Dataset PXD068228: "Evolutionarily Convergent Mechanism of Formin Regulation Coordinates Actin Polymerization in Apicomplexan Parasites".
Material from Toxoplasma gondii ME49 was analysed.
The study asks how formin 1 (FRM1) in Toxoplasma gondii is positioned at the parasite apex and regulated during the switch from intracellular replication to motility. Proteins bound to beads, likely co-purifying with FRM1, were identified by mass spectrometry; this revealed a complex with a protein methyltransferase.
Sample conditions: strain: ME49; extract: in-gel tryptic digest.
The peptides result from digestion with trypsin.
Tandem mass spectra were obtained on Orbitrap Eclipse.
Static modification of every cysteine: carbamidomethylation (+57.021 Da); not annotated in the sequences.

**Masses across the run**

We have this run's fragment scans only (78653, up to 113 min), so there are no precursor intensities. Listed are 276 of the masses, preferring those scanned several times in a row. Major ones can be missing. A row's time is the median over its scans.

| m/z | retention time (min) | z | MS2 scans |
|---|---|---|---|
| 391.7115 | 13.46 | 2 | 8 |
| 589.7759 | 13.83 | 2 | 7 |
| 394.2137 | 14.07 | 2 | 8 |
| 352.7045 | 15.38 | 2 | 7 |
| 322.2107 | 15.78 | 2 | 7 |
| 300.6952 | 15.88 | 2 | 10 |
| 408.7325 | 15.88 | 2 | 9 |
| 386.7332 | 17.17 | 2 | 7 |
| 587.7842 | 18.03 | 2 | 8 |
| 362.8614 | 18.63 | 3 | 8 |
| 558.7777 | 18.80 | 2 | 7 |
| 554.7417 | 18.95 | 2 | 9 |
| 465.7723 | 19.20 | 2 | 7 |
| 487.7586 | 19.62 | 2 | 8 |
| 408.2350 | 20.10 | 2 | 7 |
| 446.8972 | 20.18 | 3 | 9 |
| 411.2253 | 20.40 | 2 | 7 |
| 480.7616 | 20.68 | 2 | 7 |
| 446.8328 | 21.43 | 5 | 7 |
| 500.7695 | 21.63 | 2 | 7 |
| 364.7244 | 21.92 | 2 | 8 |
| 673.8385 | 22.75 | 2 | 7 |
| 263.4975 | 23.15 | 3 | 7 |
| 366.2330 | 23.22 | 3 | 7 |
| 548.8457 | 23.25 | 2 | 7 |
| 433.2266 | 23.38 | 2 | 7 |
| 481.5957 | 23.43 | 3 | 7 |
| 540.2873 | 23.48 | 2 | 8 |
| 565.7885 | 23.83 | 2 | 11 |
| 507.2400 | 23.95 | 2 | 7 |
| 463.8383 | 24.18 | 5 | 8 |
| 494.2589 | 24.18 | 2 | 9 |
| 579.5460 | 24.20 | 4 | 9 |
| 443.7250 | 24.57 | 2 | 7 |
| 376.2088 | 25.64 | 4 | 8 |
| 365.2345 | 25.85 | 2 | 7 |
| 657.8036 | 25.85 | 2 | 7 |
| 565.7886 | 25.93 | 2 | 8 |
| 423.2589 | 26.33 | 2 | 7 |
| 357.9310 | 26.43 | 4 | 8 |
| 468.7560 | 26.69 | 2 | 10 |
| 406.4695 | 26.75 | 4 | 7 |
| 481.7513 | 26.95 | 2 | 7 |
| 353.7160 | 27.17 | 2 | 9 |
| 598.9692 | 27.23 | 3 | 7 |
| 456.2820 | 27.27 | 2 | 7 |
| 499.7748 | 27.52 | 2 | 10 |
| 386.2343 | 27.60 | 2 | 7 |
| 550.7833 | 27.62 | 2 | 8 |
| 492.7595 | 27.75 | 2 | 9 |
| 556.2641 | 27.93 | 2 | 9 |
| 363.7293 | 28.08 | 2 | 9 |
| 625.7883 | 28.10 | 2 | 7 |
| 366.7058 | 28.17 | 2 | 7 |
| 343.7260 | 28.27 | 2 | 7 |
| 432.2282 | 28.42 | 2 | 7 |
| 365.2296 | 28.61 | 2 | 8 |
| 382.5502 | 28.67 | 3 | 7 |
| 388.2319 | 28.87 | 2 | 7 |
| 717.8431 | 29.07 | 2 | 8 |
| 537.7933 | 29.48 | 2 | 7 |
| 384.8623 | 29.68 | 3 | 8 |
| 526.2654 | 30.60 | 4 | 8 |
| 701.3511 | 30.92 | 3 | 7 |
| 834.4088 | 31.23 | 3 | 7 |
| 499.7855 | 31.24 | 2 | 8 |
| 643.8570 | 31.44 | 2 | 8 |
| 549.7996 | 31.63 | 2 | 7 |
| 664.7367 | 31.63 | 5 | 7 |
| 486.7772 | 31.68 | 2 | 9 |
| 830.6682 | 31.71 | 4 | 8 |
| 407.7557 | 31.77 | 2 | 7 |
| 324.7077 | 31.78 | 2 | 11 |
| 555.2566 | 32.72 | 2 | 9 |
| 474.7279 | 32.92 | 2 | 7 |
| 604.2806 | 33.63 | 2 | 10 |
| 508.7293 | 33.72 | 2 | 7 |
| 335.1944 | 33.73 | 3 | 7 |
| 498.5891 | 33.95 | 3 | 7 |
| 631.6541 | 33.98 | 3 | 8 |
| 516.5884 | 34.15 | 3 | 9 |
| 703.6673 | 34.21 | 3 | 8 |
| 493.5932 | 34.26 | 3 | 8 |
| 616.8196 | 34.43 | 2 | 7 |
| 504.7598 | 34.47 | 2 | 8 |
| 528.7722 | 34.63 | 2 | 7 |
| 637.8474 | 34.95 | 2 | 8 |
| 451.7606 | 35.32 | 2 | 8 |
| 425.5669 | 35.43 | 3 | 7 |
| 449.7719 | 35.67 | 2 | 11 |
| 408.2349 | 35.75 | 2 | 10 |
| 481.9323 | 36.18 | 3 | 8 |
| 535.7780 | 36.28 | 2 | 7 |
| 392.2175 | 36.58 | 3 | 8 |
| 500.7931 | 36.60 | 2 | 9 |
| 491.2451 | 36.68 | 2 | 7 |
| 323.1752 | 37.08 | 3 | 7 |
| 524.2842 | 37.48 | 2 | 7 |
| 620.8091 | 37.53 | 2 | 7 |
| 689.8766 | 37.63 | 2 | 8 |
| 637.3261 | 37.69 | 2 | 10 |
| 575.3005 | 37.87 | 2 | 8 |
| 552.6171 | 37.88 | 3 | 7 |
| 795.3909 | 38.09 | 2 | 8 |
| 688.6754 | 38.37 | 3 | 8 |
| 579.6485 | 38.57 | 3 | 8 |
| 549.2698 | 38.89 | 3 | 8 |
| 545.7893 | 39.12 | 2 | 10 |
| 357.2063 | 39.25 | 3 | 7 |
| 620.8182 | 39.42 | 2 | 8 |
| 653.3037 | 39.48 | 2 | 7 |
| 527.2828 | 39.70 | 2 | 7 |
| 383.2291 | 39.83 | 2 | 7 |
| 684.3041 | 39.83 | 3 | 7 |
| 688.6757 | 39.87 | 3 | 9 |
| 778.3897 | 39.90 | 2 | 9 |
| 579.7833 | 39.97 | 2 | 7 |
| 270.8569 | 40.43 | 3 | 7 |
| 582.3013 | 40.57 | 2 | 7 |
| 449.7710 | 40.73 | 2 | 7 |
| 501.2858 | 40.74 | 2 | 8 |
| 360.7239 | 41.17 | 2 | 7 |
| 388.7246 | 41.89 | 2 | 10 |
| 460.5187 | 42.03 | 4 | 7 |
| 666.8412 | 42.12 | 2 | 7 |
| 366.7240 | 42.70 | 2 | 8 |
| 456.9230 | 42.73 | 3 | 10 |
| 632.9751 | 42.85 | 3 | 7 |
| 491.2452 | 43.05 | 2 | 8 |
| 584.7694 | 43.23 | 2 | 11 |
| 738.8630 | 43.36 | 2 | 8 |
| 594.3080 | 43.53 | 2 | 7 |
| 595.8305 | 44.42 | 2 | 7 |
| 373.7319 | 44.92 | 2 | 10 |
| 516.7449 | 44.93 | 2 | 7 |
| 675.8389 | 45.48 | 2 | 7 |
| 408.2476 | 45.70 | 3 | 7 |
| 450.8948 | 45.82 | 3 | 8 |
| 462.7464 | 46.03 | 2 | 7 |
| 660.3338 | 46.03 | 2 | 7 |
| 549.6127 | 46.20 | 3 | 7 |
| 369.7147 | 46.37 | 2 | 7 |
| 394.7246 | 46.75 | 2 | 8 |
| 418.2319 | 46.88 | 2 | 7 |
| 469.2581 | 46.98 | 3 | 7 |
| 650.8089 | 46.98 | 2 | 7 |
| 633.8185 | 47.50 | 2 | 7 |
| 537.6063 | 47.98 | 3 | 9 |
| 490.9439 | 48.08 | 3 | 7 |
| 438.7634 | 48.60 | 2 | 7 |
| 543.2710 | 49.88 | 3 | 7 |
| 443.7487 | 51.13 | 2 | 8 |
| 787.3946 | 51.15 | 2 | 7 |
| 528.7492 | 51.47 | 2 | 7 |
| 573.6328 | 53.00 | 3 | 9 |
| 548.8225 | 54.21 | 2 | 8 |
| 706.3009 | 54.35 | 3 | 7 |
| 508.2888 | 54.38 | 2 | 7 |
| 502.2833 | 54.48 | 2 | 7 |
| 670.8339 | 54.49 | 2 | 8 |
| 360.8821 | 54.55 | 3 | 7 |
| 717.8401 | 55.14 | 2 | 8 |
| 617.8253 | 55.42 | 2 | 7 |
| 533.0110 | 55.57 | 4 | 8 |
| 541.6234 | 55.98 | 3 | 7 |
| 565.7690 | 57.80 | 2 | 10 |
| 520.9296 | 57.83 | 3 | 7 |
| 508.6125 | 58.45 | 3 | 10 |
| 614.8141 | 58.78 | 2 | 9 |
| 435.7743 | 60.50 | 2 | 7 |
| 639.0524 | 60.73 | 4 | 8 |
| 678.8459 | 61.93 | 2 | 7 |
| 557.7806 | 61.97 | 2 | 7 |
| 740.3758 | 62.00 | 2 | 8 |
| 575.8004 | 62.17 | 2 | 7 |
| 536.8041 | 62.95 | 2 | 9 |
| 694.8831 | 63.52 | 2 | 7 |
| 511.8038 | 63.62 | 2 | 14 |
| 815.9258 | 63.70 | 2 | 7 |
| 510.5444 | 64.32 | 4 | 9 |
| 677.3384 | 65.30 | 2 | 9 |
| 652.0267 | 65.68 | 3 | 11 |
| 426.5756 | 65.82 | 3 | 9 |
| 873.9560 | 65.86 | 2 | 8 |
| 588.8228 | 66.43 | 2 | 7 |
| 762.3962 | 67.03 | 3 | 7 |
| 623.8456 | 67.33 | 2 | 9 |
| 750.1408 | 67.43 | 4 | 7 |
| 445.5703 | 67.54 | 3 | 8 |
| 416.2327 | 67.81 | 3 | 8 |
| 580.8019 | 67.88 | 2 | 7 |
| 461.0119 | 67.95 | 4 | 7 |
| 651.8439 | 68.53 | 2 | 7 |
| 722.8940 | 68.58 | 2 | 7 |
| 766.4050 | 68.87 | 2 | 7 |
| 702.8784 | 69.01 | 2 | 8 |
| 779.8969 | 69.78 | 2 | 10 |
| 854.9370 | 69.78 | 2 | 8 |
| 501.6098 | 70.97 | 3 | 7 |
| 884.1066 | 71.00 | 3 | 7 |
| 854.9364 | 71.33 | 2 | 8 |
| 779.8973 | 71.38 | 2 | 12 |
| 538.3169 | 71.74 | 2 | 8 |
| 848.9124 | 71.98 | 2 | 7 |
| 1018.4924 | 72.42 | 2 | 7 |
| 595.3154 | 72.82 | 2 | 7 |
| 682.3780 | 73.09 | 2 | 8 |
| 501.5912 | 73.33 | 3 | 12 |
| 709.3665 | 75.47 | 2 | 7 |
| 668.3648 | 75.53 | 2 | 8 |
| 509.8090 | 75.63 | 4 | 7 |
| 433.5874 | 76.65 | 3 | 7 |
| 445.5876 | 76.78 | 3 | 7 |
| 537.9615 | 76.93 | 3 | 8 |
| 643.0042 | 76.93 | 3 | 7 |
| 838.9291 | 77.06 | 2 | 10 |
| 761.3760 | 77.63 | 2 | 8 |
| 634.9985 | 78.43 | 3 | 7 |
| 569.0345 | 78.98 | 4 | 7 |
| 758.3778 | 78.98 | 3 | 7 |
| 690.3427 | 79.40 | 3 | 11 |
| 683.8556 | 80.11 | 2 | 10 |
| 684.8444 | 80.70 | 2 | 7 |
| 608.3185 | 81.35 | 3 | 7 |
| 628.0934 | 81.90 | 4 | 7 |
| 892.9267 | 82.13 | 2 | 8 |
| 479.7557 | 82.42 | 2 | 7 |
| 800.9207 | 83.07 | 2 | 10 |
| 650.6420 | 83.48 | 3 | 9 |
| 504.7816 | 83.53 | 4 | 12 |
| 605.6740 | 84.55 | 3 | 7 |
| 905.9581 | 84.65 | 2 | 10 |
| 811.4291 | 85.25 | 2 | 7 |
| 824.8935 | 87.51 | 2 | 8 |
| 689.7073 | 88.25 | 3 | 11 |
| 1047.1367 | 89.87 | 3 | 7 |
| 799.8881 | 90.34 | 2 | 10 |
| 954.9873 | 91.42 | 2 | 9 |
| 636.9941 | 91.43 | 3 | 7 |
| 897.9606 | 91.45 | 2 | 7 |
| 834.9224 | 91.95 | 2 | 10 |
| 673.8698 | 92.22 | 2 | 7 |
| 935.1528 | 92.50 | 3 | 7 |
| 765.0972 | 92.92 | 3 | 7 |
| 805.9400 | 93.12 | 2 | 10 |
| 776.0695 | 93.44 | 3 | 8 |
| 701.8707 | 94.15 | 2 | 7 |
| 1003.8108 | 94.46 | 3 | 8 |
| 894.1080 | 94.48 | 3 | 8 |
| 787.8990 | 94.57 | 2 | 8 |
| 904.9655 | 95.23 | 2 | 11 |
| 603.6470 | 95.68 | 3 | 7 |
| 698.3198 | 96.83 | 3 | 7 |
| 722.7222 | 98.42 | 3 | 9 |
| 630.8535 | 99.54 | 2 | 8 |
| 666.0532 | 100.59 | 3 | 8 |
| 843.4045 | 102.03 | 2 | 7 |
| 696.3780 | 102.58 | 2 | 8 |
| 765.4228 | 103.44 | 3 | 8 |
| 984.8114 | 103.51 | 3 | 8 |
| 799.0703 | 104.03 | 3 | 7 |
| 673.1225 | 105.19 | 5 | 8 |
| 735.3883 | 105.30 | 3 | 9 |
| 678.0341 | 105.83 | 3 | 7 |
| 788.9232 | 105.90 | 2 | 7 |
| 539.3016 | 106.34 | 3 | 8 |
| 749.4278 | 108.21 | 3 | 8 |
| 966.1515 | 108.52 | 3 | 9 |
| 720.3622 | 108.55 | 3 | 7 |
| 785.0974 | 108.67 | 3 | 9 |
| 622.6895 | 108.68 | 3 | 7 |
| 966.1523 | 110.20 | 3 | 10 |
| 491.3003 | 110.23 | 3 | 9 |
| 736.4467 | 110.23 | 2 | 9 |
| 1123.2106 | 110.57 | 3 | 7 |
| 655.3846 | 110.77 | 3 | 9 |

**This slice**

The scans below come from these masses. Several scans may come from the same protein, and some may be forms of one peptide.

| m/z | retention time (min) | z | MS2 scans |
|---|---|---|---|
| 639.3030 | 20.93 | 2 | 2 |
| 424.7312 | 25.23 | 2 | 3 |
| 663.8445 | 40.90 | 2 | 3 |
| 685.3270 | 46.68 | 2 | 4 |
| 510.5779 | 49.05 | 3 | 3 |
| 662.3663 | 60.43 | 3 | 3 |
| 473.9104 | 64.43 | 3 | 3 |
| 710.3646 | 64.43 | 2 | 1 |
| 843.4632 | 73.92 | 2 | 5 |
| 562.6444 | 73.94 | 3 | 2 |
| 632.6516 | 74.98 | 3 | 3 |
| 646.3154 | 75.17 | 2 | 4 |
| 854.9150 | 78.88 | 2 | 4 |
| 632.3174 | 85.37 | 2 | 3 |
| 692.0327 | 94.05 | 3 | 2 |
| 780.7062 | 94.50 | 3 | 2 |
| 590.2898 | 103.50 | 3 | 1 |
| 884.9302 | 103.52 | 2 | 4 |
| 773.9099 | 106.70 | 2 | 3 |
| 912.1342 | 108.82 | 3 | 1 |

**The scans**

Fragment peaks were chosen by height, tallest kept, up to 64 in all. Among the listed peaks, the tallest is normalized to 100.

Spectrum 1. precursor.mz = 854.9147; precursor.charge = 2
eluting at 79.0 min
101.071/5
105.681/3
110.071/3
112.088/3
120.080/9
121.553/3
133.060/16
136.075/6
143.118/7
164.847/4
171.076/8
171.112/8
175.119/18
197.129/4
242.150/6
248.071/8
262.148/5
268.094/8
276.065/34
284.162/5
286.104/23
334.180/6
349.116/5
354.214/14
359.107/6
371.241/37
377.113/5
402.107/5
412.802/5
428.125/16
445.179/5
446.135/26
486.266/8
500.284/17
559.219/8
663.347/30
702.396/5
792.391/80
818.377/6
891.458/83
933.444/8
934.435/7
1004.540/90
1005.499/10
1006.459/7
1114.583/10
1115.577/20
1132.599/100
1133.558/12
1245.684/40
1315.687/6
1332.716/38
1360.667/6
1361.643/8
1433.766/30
Candidates, best first:
1. DCTSLQLVEYEPVR [99%]
Protein: Protein transport protein SEC23 (TGME49_291680, A0A125YTJ1)
Annotation:
  175.119 y(1)
  371.241 y(3)
  500.284 y(4)
  663.347 y(5)
  792.391 y(6)
  891.458 y(7)
  1004.540 y(8)
  1132.599 y(9)
  1245.684 y(10)
  1332.716 y(11)
  1433.766 y(12)
  276.065 b(2)
  377.113 b(3)
  818.377 b(7)
  354.214 y(3)-NH3
  1114.583 y(9)-H2O
  1115.577 y(9)-NH3
  1315.687 y(11)-NH3
  359.107 b(3)-H2O
  446.135 b(4)-H2O
  559.219 b(5)-H2O
  248.071 a(2)
  349.116 a(3)
  197.129 int PV
  242.150 int LQ
  101.071 imm. Q
  112.088 imm. R-NH3
  136.075 imm. Y

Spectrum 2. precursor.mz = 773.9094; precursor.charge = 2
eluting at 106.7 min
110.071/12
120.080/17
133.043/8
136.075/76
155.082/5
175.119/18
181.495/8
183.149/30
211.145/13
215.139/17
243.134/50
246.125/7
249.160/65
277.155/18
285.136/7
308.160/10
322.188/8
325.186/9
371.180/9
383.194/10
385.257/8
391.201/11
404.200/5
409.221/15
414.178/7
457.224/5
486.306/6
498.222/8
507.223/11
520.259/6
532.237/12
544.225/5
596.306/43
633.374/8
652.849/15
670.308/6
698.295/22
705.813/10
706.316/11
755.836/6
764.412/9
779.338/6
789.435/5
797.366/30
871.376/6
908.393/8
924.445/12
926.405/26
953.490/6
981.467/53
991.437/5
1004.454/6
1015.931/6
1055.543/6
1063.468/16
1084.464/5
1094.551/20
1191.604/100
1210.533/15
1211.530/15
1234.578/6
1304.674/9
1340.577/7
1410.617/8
Candidates, best first:
1. IELPLGCMFTPLR [99%]
Protein: Protein transport protein SEC23 (TGME49_291680, A0A125YTJ1)
Annotation:
  175.119 y(1)
  385.257 y(3)
  486.306 y(4)
  633.374 y(5)
  764.412 y(6)
  924.445 y(7)
  981.467 y(8)
  1094.551 y(9)
  1191.604 y(10)
  596.306 y(10)²⁺
  652.849 y(11)²⁺
  243.134 b(2)
  215.139 a(2)
  120.080 imm. F
  133.043 imm. C(cam)

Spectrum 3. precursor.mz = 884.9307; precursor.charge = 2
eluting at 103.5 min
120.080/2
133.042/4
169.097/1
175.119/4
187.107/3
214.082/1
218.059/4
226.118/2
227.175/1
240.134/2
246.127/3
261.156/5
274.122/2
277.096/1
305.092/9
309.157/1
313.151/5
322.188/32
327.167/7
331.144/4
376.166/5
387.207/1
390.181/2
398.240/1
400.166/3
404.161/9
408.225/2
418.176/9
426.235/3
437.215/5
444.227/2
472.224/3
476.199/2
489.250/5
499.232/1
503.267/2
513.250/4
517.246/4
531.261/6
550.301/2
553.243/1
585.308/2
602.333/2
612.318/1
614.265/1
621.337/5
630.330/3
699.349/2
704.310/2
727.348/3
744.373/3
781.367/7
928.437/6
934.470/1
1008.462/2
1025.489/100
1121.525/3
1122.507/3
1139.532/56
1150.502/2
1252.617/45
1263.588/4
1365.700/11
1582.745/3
Candidates, best first:
1. VSGCILNPFCAIDFR [99%]
Protein: Protein transport protein SEC23 (TGME49_291680, A0A125YTJ1)
Annotation:
  175.119 y(1)
  322.188 y(2)
  437.215 y(3)
  550.301 y(4)
  621.337 y(5)
  781.367 y(6)
  928.437 y(7)
  1025.489 y(8)
  513.250 y(8)²⁺
  1139.532 y(9)
  1252.617 y(10)
  1365.700 y(11)
  1582.745 y(13)
  187.107 b(2)
  404.161 b(4)
  517.246 b(5)
  630.330 b(6)
  744.373 b(7)
  1008.462 y(8)-NH3
  1121.525 y(9)-H2O
  1122.507 y(9)-NH3
  169.097 b(2)-H2O
  226.118 b(3)-H2O
  499.232 b(5)-H2O
  612.318 b(6)-H2O
  727.348 b(7)-NH3
  376.166 a(4)
  489.250 a(5)
  602.333 a(6)
  218.059 int GC
  227.175 int IL
  246.127 int CI-CO
  274.122 int CI
  305.092 int SGC
  331.144 int GCI
  387.207 int CIL
  418.176 int SGCI
  444.227 int GCIL
  476.199 int PFCA
  704.310 int PFCAID
  120.080 imm. F
  133.042 imm. C(cam)

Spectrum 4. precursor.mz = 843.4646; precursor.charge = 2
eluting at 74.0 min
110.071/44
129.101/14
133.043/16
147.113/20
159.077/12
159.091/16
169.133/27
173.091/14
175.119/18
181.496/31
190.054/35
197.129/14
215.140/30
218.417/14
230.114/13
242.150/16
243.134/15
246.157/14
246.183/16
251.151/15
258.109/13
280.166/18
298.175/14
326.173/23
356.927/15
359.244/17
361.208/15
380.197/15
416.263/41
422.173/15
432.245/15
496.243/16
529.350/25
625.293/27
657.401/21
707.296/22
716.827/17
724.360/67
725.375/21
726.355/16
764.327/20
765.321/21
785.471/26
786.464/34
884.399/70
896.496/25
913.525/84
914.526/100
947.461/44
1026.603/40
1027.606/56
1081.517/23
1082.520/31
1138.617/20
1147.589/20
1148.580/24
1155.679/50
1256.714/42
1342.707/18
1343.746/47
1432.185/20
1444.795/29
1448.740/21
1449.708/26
Candidates, best first:
1. ELTSTQIQQQLGLAR [99%]
Protein: Protein transport protein SEC23 (TGME49_291680, A0A125YTJ1)
Annotation:
  175.119 y(1)
  246.157 y(2)
  359.244 y(3)
  416.263 y(4)
  529.350 y(5)
  657.401 y(6)
  785.471 y(7)
  913.525 y(8)
  1026.603 y(9)
  243.134 b(2)
  896.496 y(8)-NH3
  326.173 b(3)-H2O
  215.140 a(2)
  242.150 int GLA
Apparently also in the isolation window: HLETSGVCPVTAQSLSEADLADVK (3+, m/z 843.08): y(1) 147.113, y(2) 246.183, b(2) 251.151, y(3) 361.208, b(3) 380.197, y(4) 432.245, b(6) 625.293, b(7) 724.360, b(8) 884.399, y(11) 1147.589

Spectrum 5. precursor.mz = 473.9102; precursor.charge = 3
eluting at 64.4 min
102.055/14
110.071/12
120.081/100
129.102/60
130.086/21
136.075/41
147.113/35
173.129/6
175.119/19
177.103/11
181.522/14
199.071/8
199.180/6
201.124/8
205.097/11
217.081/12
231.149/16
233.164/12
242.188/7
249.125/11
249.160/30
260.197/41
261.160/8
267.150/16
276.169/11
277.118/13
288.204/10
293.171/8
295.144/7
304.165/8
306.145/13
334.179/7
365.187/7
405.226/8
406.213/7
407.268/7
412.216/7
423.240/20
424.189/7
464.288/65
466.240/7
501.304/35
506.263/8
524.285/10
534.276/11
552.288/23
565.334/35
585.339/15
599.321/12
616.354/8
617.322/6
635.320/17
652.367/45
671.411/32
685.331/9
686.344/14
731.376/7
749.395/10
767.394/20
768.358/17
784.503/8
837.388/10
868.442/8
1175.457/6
Candidates, best first:
1. KFFETDSTGFLK [99%]
Protein: Protein transport protein SEC23 (TGME49_291680, A0A125YTJ1)
Annotation:
  147.113 y(1)
  260.197 y(2)
  407.268 y(3)
  464.288 y(4)
  565.334 y(5)
  652.367 y(6)
  767.394 y(7)
  868.442 y(8)
  276.169 b(2)
  423.240 b(3)
  552.288 b(4)
  768.358 b(6)
  129.102 y(1)-H2O
  130.086 y(1)-NH3
  242.188 y(2)-H2O
  405.226 b(3)-H2O
  406.213 b(3)-NH3
  534.276 b(4)-H2O
  635.320 b(5)-H2O
  524.285 a(4)
  177.103 int GF-CO
  199.071 int TD-H2O
  205.097 int GF
  217.081 int TD
  233.164 int FL-CO
  249.125 int FE-CO
  261.160 int FL
  267.150 int FF-CO
  277.118 int FE
  295.144 int FF
  306.145 int TGF
  424.189 int FFE
  102.055 imm. E
  120.081 imm. F

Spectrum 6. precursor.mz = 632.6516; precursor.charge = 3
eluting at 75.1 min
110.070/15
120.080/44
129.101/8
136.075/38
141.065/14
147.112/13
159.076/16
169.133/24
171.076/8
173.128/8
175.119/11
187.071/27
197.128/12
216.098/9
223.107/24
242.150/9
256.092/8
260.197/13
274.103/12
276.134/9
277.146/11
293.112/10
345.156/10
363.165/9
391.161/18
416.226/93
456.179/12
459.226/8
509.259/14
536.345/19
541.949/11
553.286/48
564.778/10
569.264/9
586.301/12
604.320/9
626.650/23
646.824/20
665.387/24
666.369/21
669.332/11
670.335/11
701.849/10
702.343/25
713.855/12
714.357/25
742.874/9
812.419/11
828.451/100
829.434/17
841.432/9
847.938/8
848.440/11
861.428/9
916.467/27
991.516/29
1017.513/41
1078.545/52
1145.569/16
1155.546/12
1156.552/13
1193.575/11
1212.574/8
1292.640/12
Candidates, best first:
1. QSFLQFQTSYLHPSGR [99%]
Protein: Protein transport protein SEC23 (TGME49_291680, A0A125YTJ1)
Annotation:
  175.119 y(1)
  416.226 y(4)
  553.286 y(5)
  277.146 y(5)²⁺
  666.369 y(6)
  829.434 y(7)
  916.467 y(8)
  1017.513 y(9)
  509.259 y(9)²⁺
  1145.569 y(10)
  1292.640 y(11)
  646.824 y(11)²⁺
  216.098 b(2)
  363.165 b(3)
  861.428 b(15)²⁺
  564.778 y(10)-NH3²⁺
  701.849 y(12)-H2O²⁺
  702.343 y(12)-NH3²⁺
  345.156 b(3)-H2O
  459.226 b(4)-NH3
  586.301 b(5)-H2O
  1212.574 b(10)-H2O
  626.650 parent-H2O³⁺
  242.150 int LQ
  276.134 int QF
  110.070 imm. H
  120.080 imm. F
  136.075 imm. Y

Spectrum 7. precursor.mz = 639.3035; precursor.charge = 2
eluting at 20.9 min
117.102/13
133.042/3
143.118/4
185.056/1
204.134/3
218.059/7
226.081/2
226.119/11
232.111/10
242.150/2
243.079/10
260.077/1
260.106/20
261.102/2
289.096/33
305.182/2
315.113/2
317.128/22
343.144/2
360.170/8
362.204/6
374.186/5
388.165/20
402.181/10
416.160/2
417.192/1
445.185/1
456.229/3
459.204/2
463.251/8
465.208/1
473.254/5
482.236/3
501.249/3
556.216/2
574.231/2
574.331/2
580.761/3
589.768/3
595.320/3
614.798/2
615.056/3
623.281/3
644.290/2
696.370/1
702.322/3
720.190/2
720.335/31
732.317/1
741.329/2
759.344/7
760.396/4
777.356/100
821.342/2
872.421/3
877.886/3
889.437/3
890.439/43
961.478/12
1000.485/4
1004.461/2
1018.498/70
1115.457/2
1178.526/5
Candidates, best first:
1. VCGAIGPCTGTGK [99%]
Protein: Protein transport protein SEC23 (TGME49_291680, A0A125YTJ1)
Annotation:
  204.134 y(2)
  305.182 y(3)
  362.204 y(4)
  463.251 y(5)
  623.281 y(6)
  720.335 y(7)
  777.356 y(8)
  890.439 y(9)
  961.478 y(10)
  1018.498 y(11)
  1178.526 y(12)
  589.768 y(12)²⁺
  260.106 b(2)
  317.128 b(3)
  388.165 b(4)
  501.249 b(5)
  702.322 y(7)-H2O
  759.344 y(8)-H2O
  1000.485 y(11)-H2O
  580.761 y(12)-H2O²⁺
  232.111 a(2)
  360.170 a(4)
  473.254 a(5)
  218.059 int CG
  242.150 int GAI
  289.096 int CGA
  315.113 int GPC
  402.181 int CGAI
  416.160 int GPCT
  574.231 int PCTGTG
  133.042 imm. C(cam)

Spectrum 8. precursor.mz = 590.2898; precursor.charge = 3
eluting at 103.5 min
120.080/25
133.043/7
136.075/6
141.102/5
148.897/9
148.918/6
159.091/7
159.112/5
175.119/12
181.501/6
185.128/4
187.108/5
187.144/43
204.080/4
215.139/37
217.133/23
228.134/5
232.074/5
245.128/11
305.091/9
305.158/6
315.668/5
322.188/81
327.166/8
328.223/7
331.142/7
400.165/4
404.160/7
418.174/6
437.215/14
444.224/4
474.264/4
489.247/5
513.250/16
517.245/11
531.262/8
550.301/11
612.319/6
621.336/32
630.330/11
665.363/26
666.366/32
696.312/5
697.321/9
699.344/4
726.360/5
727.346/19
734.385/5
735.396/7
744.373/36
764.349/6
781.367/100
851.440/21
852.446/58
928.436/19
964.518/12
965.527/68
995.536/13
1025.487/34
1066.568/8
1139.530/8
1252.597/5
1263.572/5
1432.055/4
Same neutral mass as scan 3, in a different charge state and at about the same time. Shared peaks include that scan's y(3), y(4), y(5), y(6), y(7), y(8), y(8)²⁺ and y(9).
Candidates, best first:
1. VSGCILNPFCAIDFR [99%]
Protein: Protein transport protein SEC23 (TGME49_291680, A0A125YTJ1)
Annotation:
  175.119 y(1)
  322.188 y(2)
  437.215 y(3)
  550.301 y(4)
  621.336 y(5)
  781.367 y(6)
  928.436 y(7)
  1025.487 y(8)
  513.250 y(8)²⁺
  1139.530 y(9)
  187.108 b(2)
  404.160 b(4)
  517.245 b(5)
  630.330 b(6)
  744.373 b(7)
  305.158 y(2)-NH3
  612.319 b(6)-H2O
  726.360 b(7)-H2O
  727.346 b(7)-NH3
  159.112 a(2)
  489.247 a(5)
  185.128 int AI
  204.080 int CA-CO
  217.133 int PF-CO
  228.134 int LN
  232.074 int CA
  245.128 int PF
  305.091 int SGC
  331.142 int GCI
  418.174 int SGCI
  120.080 imm. F
  133.043 imm. C(cam)

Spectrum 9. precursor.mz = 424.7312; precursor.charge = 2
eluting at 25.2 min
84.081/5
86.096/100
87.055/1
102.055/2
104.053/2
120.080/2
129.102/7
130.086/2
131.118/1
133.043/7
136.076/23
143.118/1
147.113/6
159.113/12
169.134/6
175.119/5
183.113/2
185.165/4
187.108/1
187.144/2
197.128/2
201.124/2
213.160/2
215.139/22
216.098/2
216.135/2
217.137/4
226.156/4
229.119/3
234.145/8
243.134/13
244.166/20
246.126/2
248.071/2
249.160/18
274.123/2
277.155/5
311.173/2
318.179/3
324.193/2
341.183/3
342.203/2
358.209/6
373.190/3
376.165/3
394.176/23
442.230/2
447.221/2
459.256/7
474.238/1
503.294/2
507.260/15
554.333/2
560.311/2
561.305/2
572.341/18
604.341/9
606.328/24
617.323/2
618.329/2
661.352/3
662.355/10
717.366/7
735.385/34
Candidates, best first:
1. IEVLCSK [99%]
Protein: Protein transport protein SEC23 (TGME49_291680, A0A125YTJ1)
Annotation:
  147.113 y(1)
  234.145 y(2)
  394.176 y(3)
  507.260 y(4)
  606.328 y(5)
  243.134 b(2)
  342.203 b(3)
  129.102 y(1)-H2O
  130.086 y(1)-NH3
  216.135 y(2)-H2O
  376.165 y(3)-H2O
  717.366 y(6)-H2O
  324.193 b(3)-H2O
  215.139 a(2)
  185.165 int VL-CO
  201.124 int EV-CO
  213.160 int VL
  229.119 int EV
  246.126 int LC-CO
  248.071 int CS
  274.123 int LC
  373.190 int VLC
  84.081 imm. K-NH3
  86.096 imm. L/I
  102.055 imm. E
  133.043 imm. C(cam)

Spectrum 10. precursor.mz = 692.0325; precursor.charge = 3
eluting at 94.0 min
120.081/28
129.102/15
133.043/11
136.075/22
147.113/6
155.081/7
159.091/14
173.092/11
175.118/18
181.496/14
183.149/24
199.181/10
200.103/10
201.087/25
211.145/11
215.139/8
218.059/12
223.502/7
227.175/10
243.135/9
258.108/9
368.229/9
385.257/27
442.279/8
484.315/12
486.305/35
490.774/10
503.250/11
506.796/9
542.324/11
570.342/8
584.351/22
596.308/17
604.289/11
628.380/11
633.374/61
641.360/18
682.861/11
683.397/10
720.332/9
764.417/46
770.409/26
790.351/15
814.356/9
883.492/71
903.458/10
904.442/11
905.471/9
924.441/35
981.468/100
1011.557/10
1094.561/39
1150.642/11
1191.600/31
Against scan 2, the neutral mass is about 527.27 Da heavier. The peaks in common include that scan's y(4), y(5), y(6), y(7), y(8), y(9), y(10) and y(10)²⁺. Shifted by that mass: scan 2's b(2) to 770.409 (b(7) here).
Candidates, best first:
1. AEAQKIELPLGCMFTPLR [99%]
Protein: Protein transport protein SEC23 (TGME49_291680, A0A125YTJ1)
Annotation:
  175.118 y(1)
  385.257 y(3)
  486.305 y(4)
  633.374 y(5)
  764.417 y(6)
  924.441 y(7)
  981.468 y(8)
  1094.561 y(9)
  1191.600 y(10)
  596.308 y(10)²⁺
  201.087 b(2)
  641.360 b(6)
  770.409 b(7)
  883.492 b(8)
  490.774 b(9)²⁺
  1150.642 b(11)
  368.229 y(3)-NH3
  173.092 a(2)
  183.149 int LP-CO
  200.103 int AQ
  211.145 int LP
  215.139 int IE-CO
  218.059 int GC
  243.135 int IE
  484.315 int KIEL
  120.081 imm. F
  133.043 imm. C(cam)

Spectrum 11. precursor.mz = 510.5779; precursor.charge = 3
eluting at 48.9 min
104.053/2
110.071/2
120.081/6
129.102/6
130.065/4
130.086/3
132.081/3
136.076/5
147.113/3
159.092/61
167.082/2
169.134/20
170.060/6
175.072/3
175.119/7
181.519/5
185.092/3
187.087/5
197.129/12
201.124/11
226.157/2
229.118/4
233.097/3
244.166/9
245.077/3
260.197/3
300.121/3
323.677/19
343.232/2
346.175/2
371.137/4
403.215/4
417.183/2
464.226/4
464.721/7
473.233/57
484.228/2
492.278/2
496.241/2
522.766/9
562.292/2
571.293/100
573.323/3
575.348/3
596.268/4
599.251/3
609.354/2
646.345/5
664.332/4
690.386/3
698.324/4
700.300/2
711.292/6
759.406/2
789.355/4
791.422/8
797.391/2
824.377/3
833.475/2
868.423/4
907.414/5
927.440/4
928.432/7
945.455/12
Candidates, best first:
1. DSWPVPSDSRPMR [99%]
Protein: Protein transport protein SEC23 (TGME49_291680, A0A125YTJ1)
Annotation:
  175.119 y(1)
  403.215 y(3)
  646.345 y(5)
  323.677 y(5)²⁺
  945.455 y(8)
  473.233 y(8)²⁺
  522.766 y(9)²⁺
  571.293 y(10)²⁺
  664.332 y(11)²⁺
  927.440 y(8)-H2O
  928.432 y(8)-NH3
  464.226 y(8)-H2O²⁺
  464.721 y(8)-NH3²⁺
  562.292 y(10)-H2O²⁺
  371.137 b(3)-H2O
  175.072 a(2)
  167.082 int PS-H2O
  169.134 int PV-CO
  185.092 int PS
  197.129 int PV
  300.121 int PSD
  496.241 int PVPSD
  104.053 imm. M
  159.092 imm. W

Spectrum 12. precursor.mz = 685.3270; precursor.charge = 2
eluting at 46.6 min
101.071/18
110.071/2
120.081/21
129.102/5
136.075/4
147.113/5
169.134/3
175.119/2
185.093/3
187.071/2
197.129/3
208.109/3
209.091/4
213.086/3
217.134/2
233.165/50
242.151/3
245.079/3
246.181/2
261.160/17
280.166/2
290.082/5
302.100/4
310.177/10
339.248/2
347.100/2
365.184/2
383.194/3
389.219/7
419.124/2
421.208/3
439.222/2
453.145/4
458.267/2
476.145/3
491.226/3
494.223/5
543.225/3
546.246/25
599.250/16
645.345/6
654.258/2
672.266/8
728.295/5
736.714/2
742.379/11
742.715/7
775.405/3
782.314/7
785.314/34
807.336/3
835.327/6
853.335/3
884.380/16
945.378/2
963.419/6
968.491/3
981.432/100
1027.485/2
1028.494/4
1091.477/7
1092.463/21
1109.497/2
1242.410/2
Candidates, best first:
1. FIQPVGECEYK [99%]
Protein: Protein transport protein SEC23 (TGME49_291680, A0A125YTJ1)
Annotation:
  147.113 y(1)
  310.177 y(2)
  439.222 y(3)
  599.250 y(4)
  728.295 y(5)
  785.314 y(6)
  884.380 y(7)
  981.432 y(8)
  491.226 y(8)²⁺
  1109.497 y(9)
  261.160 b(2)
  389.219 b(3)
  129.102 y(1)-H2O
  421.208 y(3)-H2O
  963.419 y(8)-H2O
  1091.477 y(9)-H2O
  1092.463 y(9)-NH3
  546.246 y(9)-H2O²⁺
  233.165 a(2)
  169.134 int PV-CO
  187.071 int GE
  197.129 int PV
  242.151 int IQ
  290.082 int EC
  347.100 int GEC
  383.194 int PVGE
  419.124 int ECE
  453.145 int CEY
  476.145 int GECE
  543.225 int PVGEC
  672.266 int PVGECE
  101.071 imm. Q
  120.081 imm. F
  136.075 imm. Y

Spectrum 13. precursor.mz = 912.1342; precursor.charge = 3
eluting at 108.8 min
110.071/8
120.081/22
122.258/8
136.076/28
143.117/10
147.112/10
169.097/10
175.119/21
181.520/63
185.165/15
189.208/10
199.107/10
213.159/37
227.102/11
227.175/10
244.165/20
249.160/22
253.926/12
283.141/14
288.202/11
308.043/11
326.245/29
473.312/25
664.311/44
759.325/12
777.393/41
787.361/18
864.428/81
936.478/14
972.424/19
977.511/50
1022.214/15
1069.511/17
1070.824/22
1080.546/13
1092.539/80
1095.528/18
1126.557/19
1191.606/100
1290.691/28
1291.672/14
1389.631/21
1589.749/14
Candidates, best first:
1. VLLFVGGACTSGPGQVVDLSLCESIR [90%]
Protein: Protein transport protein SEC23 (TGME49_291680, A0A125YTJ1)
Annotation:
  175.119 y(1)
  288.202 y(2)
  664.311 y(5)
  777.393 y(6)
  864.428 y(7)
  977.511 y(8)
  1092.539 y(9)
  1191.606 y(10)
  213.159 b(2)
  326.245 b(3)
  473.312 b(4)
  185.165 a(2)
  227.175 int LL
  283.141 int PGQ
  120.081 imm. F

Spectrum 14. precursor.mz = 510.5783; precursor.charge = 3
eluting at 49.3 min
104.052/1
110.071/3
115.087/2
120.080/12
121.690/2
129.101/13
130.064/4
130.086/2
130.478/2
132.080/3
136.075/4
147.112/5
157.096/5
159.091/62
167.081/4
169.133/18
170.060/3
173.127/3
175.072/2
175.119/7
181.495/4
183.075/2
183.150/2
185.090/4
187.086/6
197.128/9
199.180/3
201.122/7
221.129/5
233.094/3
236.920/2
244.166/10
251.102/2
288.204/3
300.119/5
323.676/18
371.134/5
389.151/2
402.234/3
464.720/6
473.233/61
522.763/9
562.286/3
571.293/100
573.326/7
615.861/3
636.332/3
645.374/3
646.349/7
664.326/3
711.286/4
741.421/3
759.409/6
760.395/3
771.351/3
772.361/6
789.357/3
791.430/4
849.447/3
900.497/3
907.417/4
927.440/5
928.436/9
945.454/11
Same precursor as scan 11 and at about the same time. Recurring here: scan 11's y(1), y(5), y(5)²⁺, y(8), y(8)²⁺, y(9)²⁺, y(10)²⁺ and y(11)²⁺.
Candidates, best first:
1. DSWPVPSDSRPMR [99%]
Protein: Protein transport protein SEC23 (TGME49_291680, A0A125YTJ1)
Annotation:
  175.119 y(1)
  646.349 y(5)
  323.676 y(5)²⁺
  945.454 y(8)
  473.233 y(8)²⁺
  522.763 y(9)²⁺
  571.293 y(10)²⁺
  664.326 y(11)²⁺
  389.151 b(3)
  927.440 y(8)-H2O
  928.436 y(8)-NH3
  464.720 y(8)-NH3²⁺
  562.286 y(10)-H2O²⁺
  371.134 b(3)-H2O
  175.072 a(2)
  157.096 int PS-CO
  167.081 int PS-H2O
  169.133 int PV-CO
  185.090 int PS
  197.128 int PV
  300.119 int PSD
  104.052 imm. M
  159.091 imm. W

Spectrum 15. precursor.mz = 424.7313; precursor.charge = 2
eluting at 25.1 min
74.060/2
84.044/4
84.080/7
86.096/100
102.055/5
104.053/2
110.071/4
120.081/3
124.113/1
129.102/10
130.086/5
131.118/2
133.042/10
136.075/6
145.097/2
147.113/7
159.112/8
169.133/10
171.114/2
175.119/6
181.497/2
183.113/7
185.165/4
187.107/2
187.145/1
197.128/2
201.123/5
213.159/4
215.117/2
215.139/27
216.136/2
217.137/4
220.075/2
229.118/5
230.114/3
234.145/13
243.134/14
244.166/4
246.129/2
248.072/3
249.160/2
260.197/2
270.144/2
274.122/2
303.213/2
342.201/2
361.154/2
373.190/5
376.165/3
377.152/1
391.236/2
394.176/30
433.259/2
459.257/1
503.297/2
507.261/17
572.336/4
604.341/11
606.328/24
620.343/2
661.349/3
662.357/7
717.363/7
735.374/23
The same precursor as scan 9 and at about the same time. Shared peaks include scan 9's b(2), b(3), y(1), y(2), y(3), y(4) and y(5).
Candidates, best first:
1. IEVLCSK [99%]
Protein: Protein transport protein SEC23 (TGME49_291680, A0A125YTJ1)
Annotation:
  147.113 y(1)
  234.145 y(2)
  394.176 y(3)
  507.261 y(4)
  606.328 y(5)
  735.374 y(6)
  243.134 b(2)
  342.201 b(3)
  129.102 y(1)-H2O
  130.086 y(1)-NH3
  216.136 y(2)-H2O
  376.165 y(3)-H2O
  377.152 y(3)-NH3
  717.363 y(6)-H2O
  215.139 a(2)
  185.165 int VL-CO
  201.123 int EV-CO
  213.159 int VL
  220.075 int CS-CO
  229.118 int EV
  246.129 int LC-CO
  248.072 int CS
  274.122 int LC
  361.154 int LCS
  373.190 int VLC
  84.044 imm. E-H2O
  84.080 imm. K-NH3
  86.096 imm. L/I
  102.055 imm. E
  133.042 imm. C(cam)

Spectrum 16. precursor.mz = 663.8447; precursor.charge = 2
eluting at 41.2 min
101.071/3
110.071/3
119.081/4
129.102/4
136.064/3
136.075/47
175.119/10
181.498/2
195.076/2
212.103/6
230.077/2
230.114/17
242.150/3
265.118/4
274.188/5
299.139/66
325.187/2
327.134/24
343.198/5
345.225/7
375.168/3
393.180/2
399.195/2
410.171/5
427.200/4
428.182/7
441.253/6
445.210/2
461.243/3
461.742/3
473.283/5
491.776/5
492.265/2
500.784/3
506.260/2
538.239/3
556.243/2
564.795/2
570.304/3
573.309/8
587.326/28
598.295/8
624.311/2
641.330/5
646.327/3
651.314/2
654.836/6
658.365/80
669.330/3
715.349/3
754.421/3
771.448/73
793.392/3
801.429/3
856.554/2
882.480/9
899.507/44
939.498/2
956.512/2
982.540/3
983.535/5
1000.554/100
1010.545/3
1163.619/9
Candidates, best first:
1. YYTQLANQAVR [99%]
Protein: Protein transport protein SEC23 (TGME49_291680, A0A125YTJ1)
Annotation:
  175.119 y(1)
  274.188 y(2)
  345.225 y(3)
  473.283 y(4)
  587.326 y(5)
  658.365 y(6)
  771.448 y(7)
  899.507 y(8)
  1000.554 y(9)
  500.784 y(9)²⁺
  1163.619 y(10)
  327.134 b(2)
  428.182 b(3)
  556.243 b(4)
  669.330 b(5)
  570.304 y(5)-NH3
  754.421 y(7)-NH3
  882.480 y(8)-NH3
  982.540 y(9)-H2O
  983.535 y(9)-NH3
  491.776 y(9)-H2O²⁺
  492.265 y(9)-NH3²⁺
  573.309 y(10)-H2O²⁺
  410.171 b(3)-H2O
  651.314 b(5)-H2O
  299.139 a(2)
  641.330 a(5)
  654.836 parent-H2O²⁺
  212.103 int TQ-H2O
  230.114 int TQ
  242.150 int QL
  265.118 int YT
  325.187 int TQL-H2O
  343.198 int TQL
  375.168 int YTQ-H2O
  393.180 int YTQ
  506.260 int YTQL
  101.071 imm. Q
  136.075 imm. Y

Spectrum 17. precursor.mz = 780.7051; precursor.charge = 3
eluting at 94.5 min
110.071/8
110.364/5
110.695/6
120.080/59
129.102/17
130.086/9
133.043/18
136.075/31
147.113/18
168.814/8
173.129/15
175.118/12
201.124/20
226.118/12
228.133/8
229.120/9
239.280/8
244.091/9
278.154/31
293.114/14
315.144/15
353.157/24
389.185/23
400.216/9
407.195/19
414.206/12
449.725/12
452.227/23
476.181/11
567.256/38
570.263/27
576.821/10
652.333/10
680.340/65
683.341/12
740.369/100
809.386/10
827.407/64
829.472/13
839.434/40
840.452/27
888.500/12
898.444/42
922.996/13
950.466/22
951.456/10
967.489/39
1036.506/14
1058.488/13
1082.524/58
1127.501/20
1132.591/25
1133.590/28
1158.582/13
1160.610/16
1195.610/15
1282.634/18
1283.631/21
Candidates, best first:
1. SGHAVDIFACSLDQVGLYEMK [99%]
Protein: Protein transport protein SEC23 (TGME49_291680, A0A125YTJ1)
Annotation:
  147.113 y(1)
  278.154 y(2)
  407.195 y(3)
  570.263 y(4)
  683.341 y(5)
  740.369 y(6)
  839.434 y(7)
  967.489 y(8)
  1082.524 y(9)
  1195.610 y(10)
  1282.634 y(11)
  353.157 b(4)
  452.227 b(5)
  567.256 b(6)
  680.340 b(7)
  827.407 b(8)
  414.206 b(8)²⁺
  898.444 b(9)
  449.725 b(9)²⁺
  1058.488 b(10)
  129.102 y(1)-H2O
  130.086 y(1)-NH3
  389.185 y(3)-H2O
  950.466 y(8)-NH3
  809.386 b(8)-H2O
  1127.501 b(11)-H2O
  173.129 int SL-CO
  201.124 int SL
  228.133 int QV
  229.120 int DI
  244.091 int DQ
  293.114 int YE
  476.181 int CSLD
  110.071 imm. H
  120.080 imm. F
  133.043 imm. C(cam)
  136.075 imm. Y
  1283.631 y(11) 13C

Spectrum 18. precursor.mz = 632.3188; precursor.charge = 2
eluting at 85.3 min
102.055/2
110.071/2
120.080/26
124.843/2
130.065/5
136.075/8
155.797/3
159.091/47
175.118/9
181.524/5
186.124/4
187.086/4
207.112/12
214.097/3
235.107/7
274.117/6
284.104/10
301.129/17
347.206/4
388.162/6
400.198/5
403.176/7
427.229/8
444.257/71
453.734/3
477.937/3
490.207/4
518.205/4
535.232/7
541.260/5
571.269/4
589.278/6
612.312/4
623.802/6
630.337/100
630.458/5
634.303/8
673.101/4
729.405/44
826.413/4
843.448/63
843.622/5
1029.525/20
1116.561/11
Candidates, best first:
1. FSWNVWPATR [99%]
Protein: Protein transport protein SEC23 (TGME49_291680, A0A125YTJ1)
Annotation:
  175.118 y(1)
  347.206 y(3)
  444.257 y(4)
  630.337 y(5)
  729.405 y(6)
  843.448 y(7)
  1029.525 y(8)
  1116.561 y(9)
  235.107 b(2)
  535.232 b(4)
  634.303 b(5)
  427.229 y(4)-NH3
  826.413 y(7)-NH3
  403.176 b(3)-H2O
  518.205 b(4)-NH3
  207.112 a(2)
  623.802 parent-NH3²⁺
  274.117 int SW
  301.129 int WN
  388.162 int SWN
  400.198 int WNV
  120.080 imm. F
  159.091 imm. W

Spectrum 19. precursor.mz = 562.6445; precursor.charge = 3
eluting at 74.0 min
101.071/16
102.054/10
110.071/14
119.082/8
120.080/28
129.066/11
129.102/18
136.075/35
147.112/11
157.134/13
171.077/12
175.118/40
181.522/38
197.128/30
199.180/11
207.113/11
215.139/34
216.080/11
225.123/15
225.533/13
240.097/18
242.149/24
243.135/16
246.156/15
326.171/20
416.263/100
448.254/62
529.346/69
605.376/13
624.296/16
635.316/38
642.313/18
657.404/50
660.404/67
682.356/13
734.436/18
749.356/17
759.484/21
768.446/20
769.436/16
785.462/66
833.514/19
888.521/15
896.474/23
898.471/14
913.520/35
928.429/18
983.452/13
The same neutral mass as scan 4, at another charge and at about the same time. Shared peaks include scan 4's b(2), y(1), y(2), y(4), y(5), y(6), y(7) and y(8).
Candidates, best first:
1. ELTSTQIQQQLGLAR [99%]
Protein: Protein transport protein SEC23 (TGME49_291680, A0A125YTJ1)
Annotation:
  175.118 y(1)
  246.156 y(2)
  416.263 y(4)
  529.346 y(5)
  657.404 y(6)
  785.462 y(7)
  913.520 y(8)
  448.254 y(12)³⁺
  243.135 b(2)
  225.123 b(2)-H2O
  326.171 b(3)-H2O
  642.313 b(6)-H2O
  102.054 a(1)
  215.139 a(2)
  242.149 int QI
  101.071 imm. Q

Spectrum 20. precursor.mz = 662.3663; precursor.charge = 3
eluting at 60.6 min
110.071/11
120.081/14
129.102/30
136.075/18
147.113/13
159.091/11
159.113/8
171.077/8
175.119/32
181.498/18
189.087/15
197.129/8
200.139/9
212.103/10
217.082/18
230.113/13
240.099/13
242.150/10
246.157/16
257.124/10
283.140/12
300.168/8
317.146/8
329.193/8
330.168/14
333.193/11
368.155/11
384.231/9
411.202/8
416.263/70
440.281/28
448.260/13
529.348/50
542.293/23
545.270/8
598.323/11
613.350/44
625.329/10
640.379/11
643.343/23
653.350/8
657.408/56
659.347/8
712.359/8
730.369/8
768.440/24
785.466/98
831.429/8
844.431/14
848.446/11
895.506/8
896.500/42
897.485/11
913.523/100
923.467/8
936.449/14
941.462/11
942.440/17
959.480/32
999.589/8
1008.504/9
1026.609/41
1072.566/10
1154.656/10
Relative to scan 4, the neutral mass is about 299.16 Da heavier. Recurring here: that scan's y(1), y(2), y(4), y(5), y(6), y(7), y(8) and y(9). Shifted by that mass: scan 4's b(2) to 542.293 (b(5) here).
Candidates, best first:
1. GNKELTSTQIQQQLGLAR [99%]
Protein: Protein transport protein SEC23 (TGME49_291680, A0A125YTJ1)
Annotation:
  175.119 y(1)
  246.157 y(2)
  416.263 y(4)
  529.348 y(5)
  657.408 y(6)
  785.466 y(7)
  913.523 y(8)
  1026.609 y(9)
  1154.656 y(10)
  300.168 b(3)
  542.293 b(5)
  643.343 b(6)
  730.369 b(7)
  831.429 b(8)
  959.480 b(9)
  1072.566 b(10)
  640.379 y(6)-NH3
  768.440 y(7)-NH3
  896.500 y(8)-NH3
  283.140 b(3)-NH3
  411.202 b(4)-H2O
  625.329 b(6)-H2O
  712.359 b(7)-H2O
  941.462 b(9)-H2O
  897.485 b(17)-NH3²⁺
  171.077 int TS-H2O
  189.087 int TS
  212.103 int TQ-H2O
  230.113 int TQ
  242.150 int QI
  257.124 int QQ
  317.146 int STQ

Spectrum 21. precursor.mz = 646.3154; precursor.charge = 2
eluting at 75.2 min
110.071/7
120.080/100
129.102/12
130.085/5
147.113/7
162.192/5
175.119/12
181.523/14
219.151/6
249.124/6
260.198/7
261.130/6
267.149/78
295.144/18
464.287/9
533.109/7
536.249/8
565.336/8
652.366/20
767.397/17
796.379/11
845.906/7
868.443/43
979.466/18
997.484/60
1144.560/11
Relative to scan 5, this peptide measures about 128.09 Da lighter. Shared peaks include that scan's y(1), y(2), y(4), y(5), y(6), y(7) and y(8). Shifted by that mass: that scan's b(3) to 295.144 (b(2) here).
Candidates, best first:
1. FFETDSTGFLK [99%]
Protein: Protein transport protein SEC23 (TGME49_291680, A0A125YTJ1)
Annotation:
  147.113 y(1)
  260.198 y(2)
  464.287 y(4)
  565.336 y(5)
  652.366 y(6)
  767.397 y(7)
  868.443 y(8)
  997.484 y(9)
  1144.560 y(10)
  295.144 b(2)
  129.102 y(1)-H2O
  130.085 y(1)-NH3
  979.466 y(9)-H2O
  267.149 a(2)
  120.080 imm. F

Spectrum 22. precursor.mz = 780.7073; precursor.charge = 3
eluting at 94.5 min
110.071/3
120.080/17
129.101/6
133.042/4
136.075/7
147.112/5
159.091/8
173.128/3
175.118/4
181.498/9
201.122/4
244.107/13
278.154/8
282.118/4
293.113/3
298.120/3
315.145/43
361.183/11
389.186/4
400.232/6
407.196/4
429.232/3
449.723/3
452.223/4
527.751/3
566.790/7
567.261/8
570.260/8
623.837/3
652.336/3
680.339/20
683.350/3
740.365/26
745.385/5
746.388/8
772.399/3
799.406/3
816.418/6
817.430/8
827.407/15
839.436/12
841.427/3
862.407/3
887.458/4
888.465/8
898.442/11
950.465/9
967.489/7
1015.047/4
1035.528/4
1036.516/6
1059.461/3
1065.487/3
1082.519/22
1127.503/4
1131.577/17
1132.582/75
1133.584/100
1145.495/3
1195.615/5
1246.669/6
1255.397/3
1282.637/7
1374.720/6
The same precursor as scan 17 and at about the same time. The peaks in common include that scan's y(4), y(5), y(6), y(7), y(8), y(9), y(10) and y(11).
Candidates, best first:
1. SGHAVDIFACSLDQVGLYEMK [99%]
Protein: Protein transport protein SEC23 (TGME49_291680, A0A125YTJ1)
Annotation:
  147.112 y(1)
  278.154 y(2)
  407.196 y(3)
  570.260 y(4)
  683.350 y(5)
  740.365 y(6)
  839.436 y(7)
  967.489 y(8)
  1082.519 y(9)
  1195.615 y(10)
  1282.637 y(11)
  282.118 b(3)
  452.223 b(5)
  567.261 b(6)
  680.339 b(7)
  827.407 b(8)
  898.442 b(9)
  449.723 b(9)²⁺
  1145.495 b(11)
  129.101 y(1)-H2O
  389.186 y(3)-H2O
  950.465 y(8)-NH3
  1065.487 y(9)-NH3
  1127.503 b(11)-H2O
  799.406 a(8)
  110.071 imm. H
  120.080 imm. F
  133.042 imm. C(cam)
  136.075 imm. Y
Apparently also in the isolation window: WGALPFAAGVIDGER (2+, m/z 779.91): y(1) 175.118, b(2) 244.107, b(3) 315.145, y(3) 361.183, y(7) 745.385, y(8) 816.418, y(9) 887.458, y(11) 1131.577

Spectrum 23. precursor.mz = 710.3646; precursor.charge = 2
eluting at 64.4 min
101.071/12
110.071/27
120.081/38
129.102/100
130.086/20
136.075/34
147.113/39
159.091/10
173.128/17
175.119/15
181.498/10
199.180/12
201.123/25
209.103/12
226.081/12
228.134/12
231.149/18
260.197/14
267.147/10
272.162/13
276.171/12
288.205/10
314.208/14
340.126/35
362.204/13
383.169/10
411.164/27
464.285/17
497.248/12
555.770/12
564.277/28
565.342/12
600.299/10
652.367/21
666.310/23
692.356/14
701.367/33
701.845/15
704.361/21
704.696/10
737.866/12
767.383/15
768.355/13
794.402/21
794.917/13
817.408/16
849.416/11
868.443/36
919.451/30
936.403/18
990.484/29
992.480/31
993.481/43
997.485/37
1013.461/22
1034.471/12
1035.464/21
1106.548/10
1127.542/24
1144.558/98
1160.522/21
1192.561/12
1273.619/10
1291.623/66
The same neutral mass as scan 5, at another charge and at about the same time. The peaks in common include scan 5's b(6), y(1), y(2), y(4), y(5), y(6), y(7) and y(8).
Candidates, best first:
1. KFFETDSTGFLK [99%]
Protein: Protein transport protein SEC23 (TGME49_291680, A0A125YTJ1)
Annotation:
  147.113 y(1)
  260.197 y(2)
  464.285 y(4)
  565.342 y(5)
  652.367 y(6)
  767.383 y(7)
  868.443 y(8)
  997.485 y(9)
  1144.558 y(10)
  1291.623 y(11)
  276.171 b(2)
  768.355 b(6)
  1013.461 b(9)
  1160.522 b(10)
  1273.619 b(11)
  129.102 y(1)-H2O
  130.086 y(1)-NH3
  1127.542 y(10)-NH3
  564.277 y(10)-NH3²⁺
  701.367 parent-H2O²⁺
  701.845 parent-NH3²⁺
  120.081 imm. F

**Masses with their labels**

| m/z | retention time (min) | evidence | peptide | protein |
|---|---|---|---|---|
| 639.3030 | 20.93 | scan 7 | VCGAIGPCTGTGK | Protein transport protein SEC23 (A0A125YTJ1) |
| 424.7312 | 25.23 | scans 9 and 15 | IEVLCSK | Protein transport protein SEC23 (A0A125YTJ1) |
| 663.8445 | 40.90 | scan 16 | YYTQLANQAVR | Protein transport protein SEC23 (A0A125YTJ1) |
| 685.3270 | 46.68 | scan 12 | FIQPVGECEYK | Protein transport protein SEC23 (A0A125YTJ1) |
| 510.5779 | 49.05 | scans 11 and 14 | DSWPVPSDSRPMR | Protein transport protein SEC23 (A0A125YTJ1) |
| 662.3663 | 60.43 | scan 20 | GNKELTSTQIQQQLGLAR | Protein transport protein SEC23 (A0A125YTJ1) |
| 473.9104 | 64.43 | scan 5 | KFFETDSTGFLK | Protein transport protein SEC23 (A0A125YTJ1) |
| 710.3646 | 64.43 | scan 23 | KFFETDSTGFLK | Protein transport protein SEC23 (A0A125YTJ1) |
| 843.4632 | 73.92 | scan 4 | ELTSTQIQQQLGLAR | Protein transport protein SEC23 (A0A125YTJ1) |
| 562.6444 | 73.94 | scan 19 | ELTSTQIQQQLGLAR | Protein transport protein SEC23 (A0A125YTJ1) |
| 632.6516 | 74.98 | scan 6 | QSFLQFQTSYLHPSGR | Protein transport protein SEC23 (A0A125YTJ1) |
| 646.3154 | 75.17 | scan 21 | FFETDSTGFLK | Protein transport protein SEC23 (A0A125YTJ1) |
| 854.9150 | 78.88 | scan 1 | DCTSLQLVEYEPVR | Protein transport protein SEC23 (A0A125YTJ1) |
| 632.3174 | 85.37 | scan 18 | FSWNVWPATR | Protein transport protein SEC23 (A0A125YTJ1) |
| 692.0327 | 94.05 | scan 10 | AEAQKIELPLGCMFTPLR | Protein transport protein SEC23 (A0A125YTJ1) |
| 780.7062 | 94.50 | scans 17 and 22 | SGHAVDIFACSLDQVGLYEMK | Protein transport protein SEC23 (A0A125YTJ1) |
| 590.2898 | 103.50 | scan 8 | VSGCILNPFCAIDFR | Protein transport protein SEC23 (A0A125YTJ1) |
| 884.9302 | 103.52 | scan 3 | VSGCILNPFCAIDFR | Protein transport protein SEC23 (A0A125YTJ1) |
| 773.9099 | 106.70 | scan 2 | IELPLGCMFTPLR | Protein transport protein SEC23 (A0A125YTJ1) |
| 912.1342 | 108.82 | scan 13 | VLLFVGGACTSGPGQVVDLSLCESIR | Protein transport protein SEC23 (A0A125YTJ1) |

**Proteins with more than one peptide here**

- Scans 1, 2, 3, 4, 5, 6, 7, 8, 9, 10, 11, 12, 13, 14, 15, 16, 17, 18, 19, 20, 21, 22 and 23: 17 peptides of Protein transport protein SEC23 (TGME49_291680, A0A125YTJ1). These scans cover residues 14-55, 58-72, 200-217, 244-254, 265-277, 301-326, 347-378, 405-416, 423-429, 433-445 and 493-508 of its 791 residues.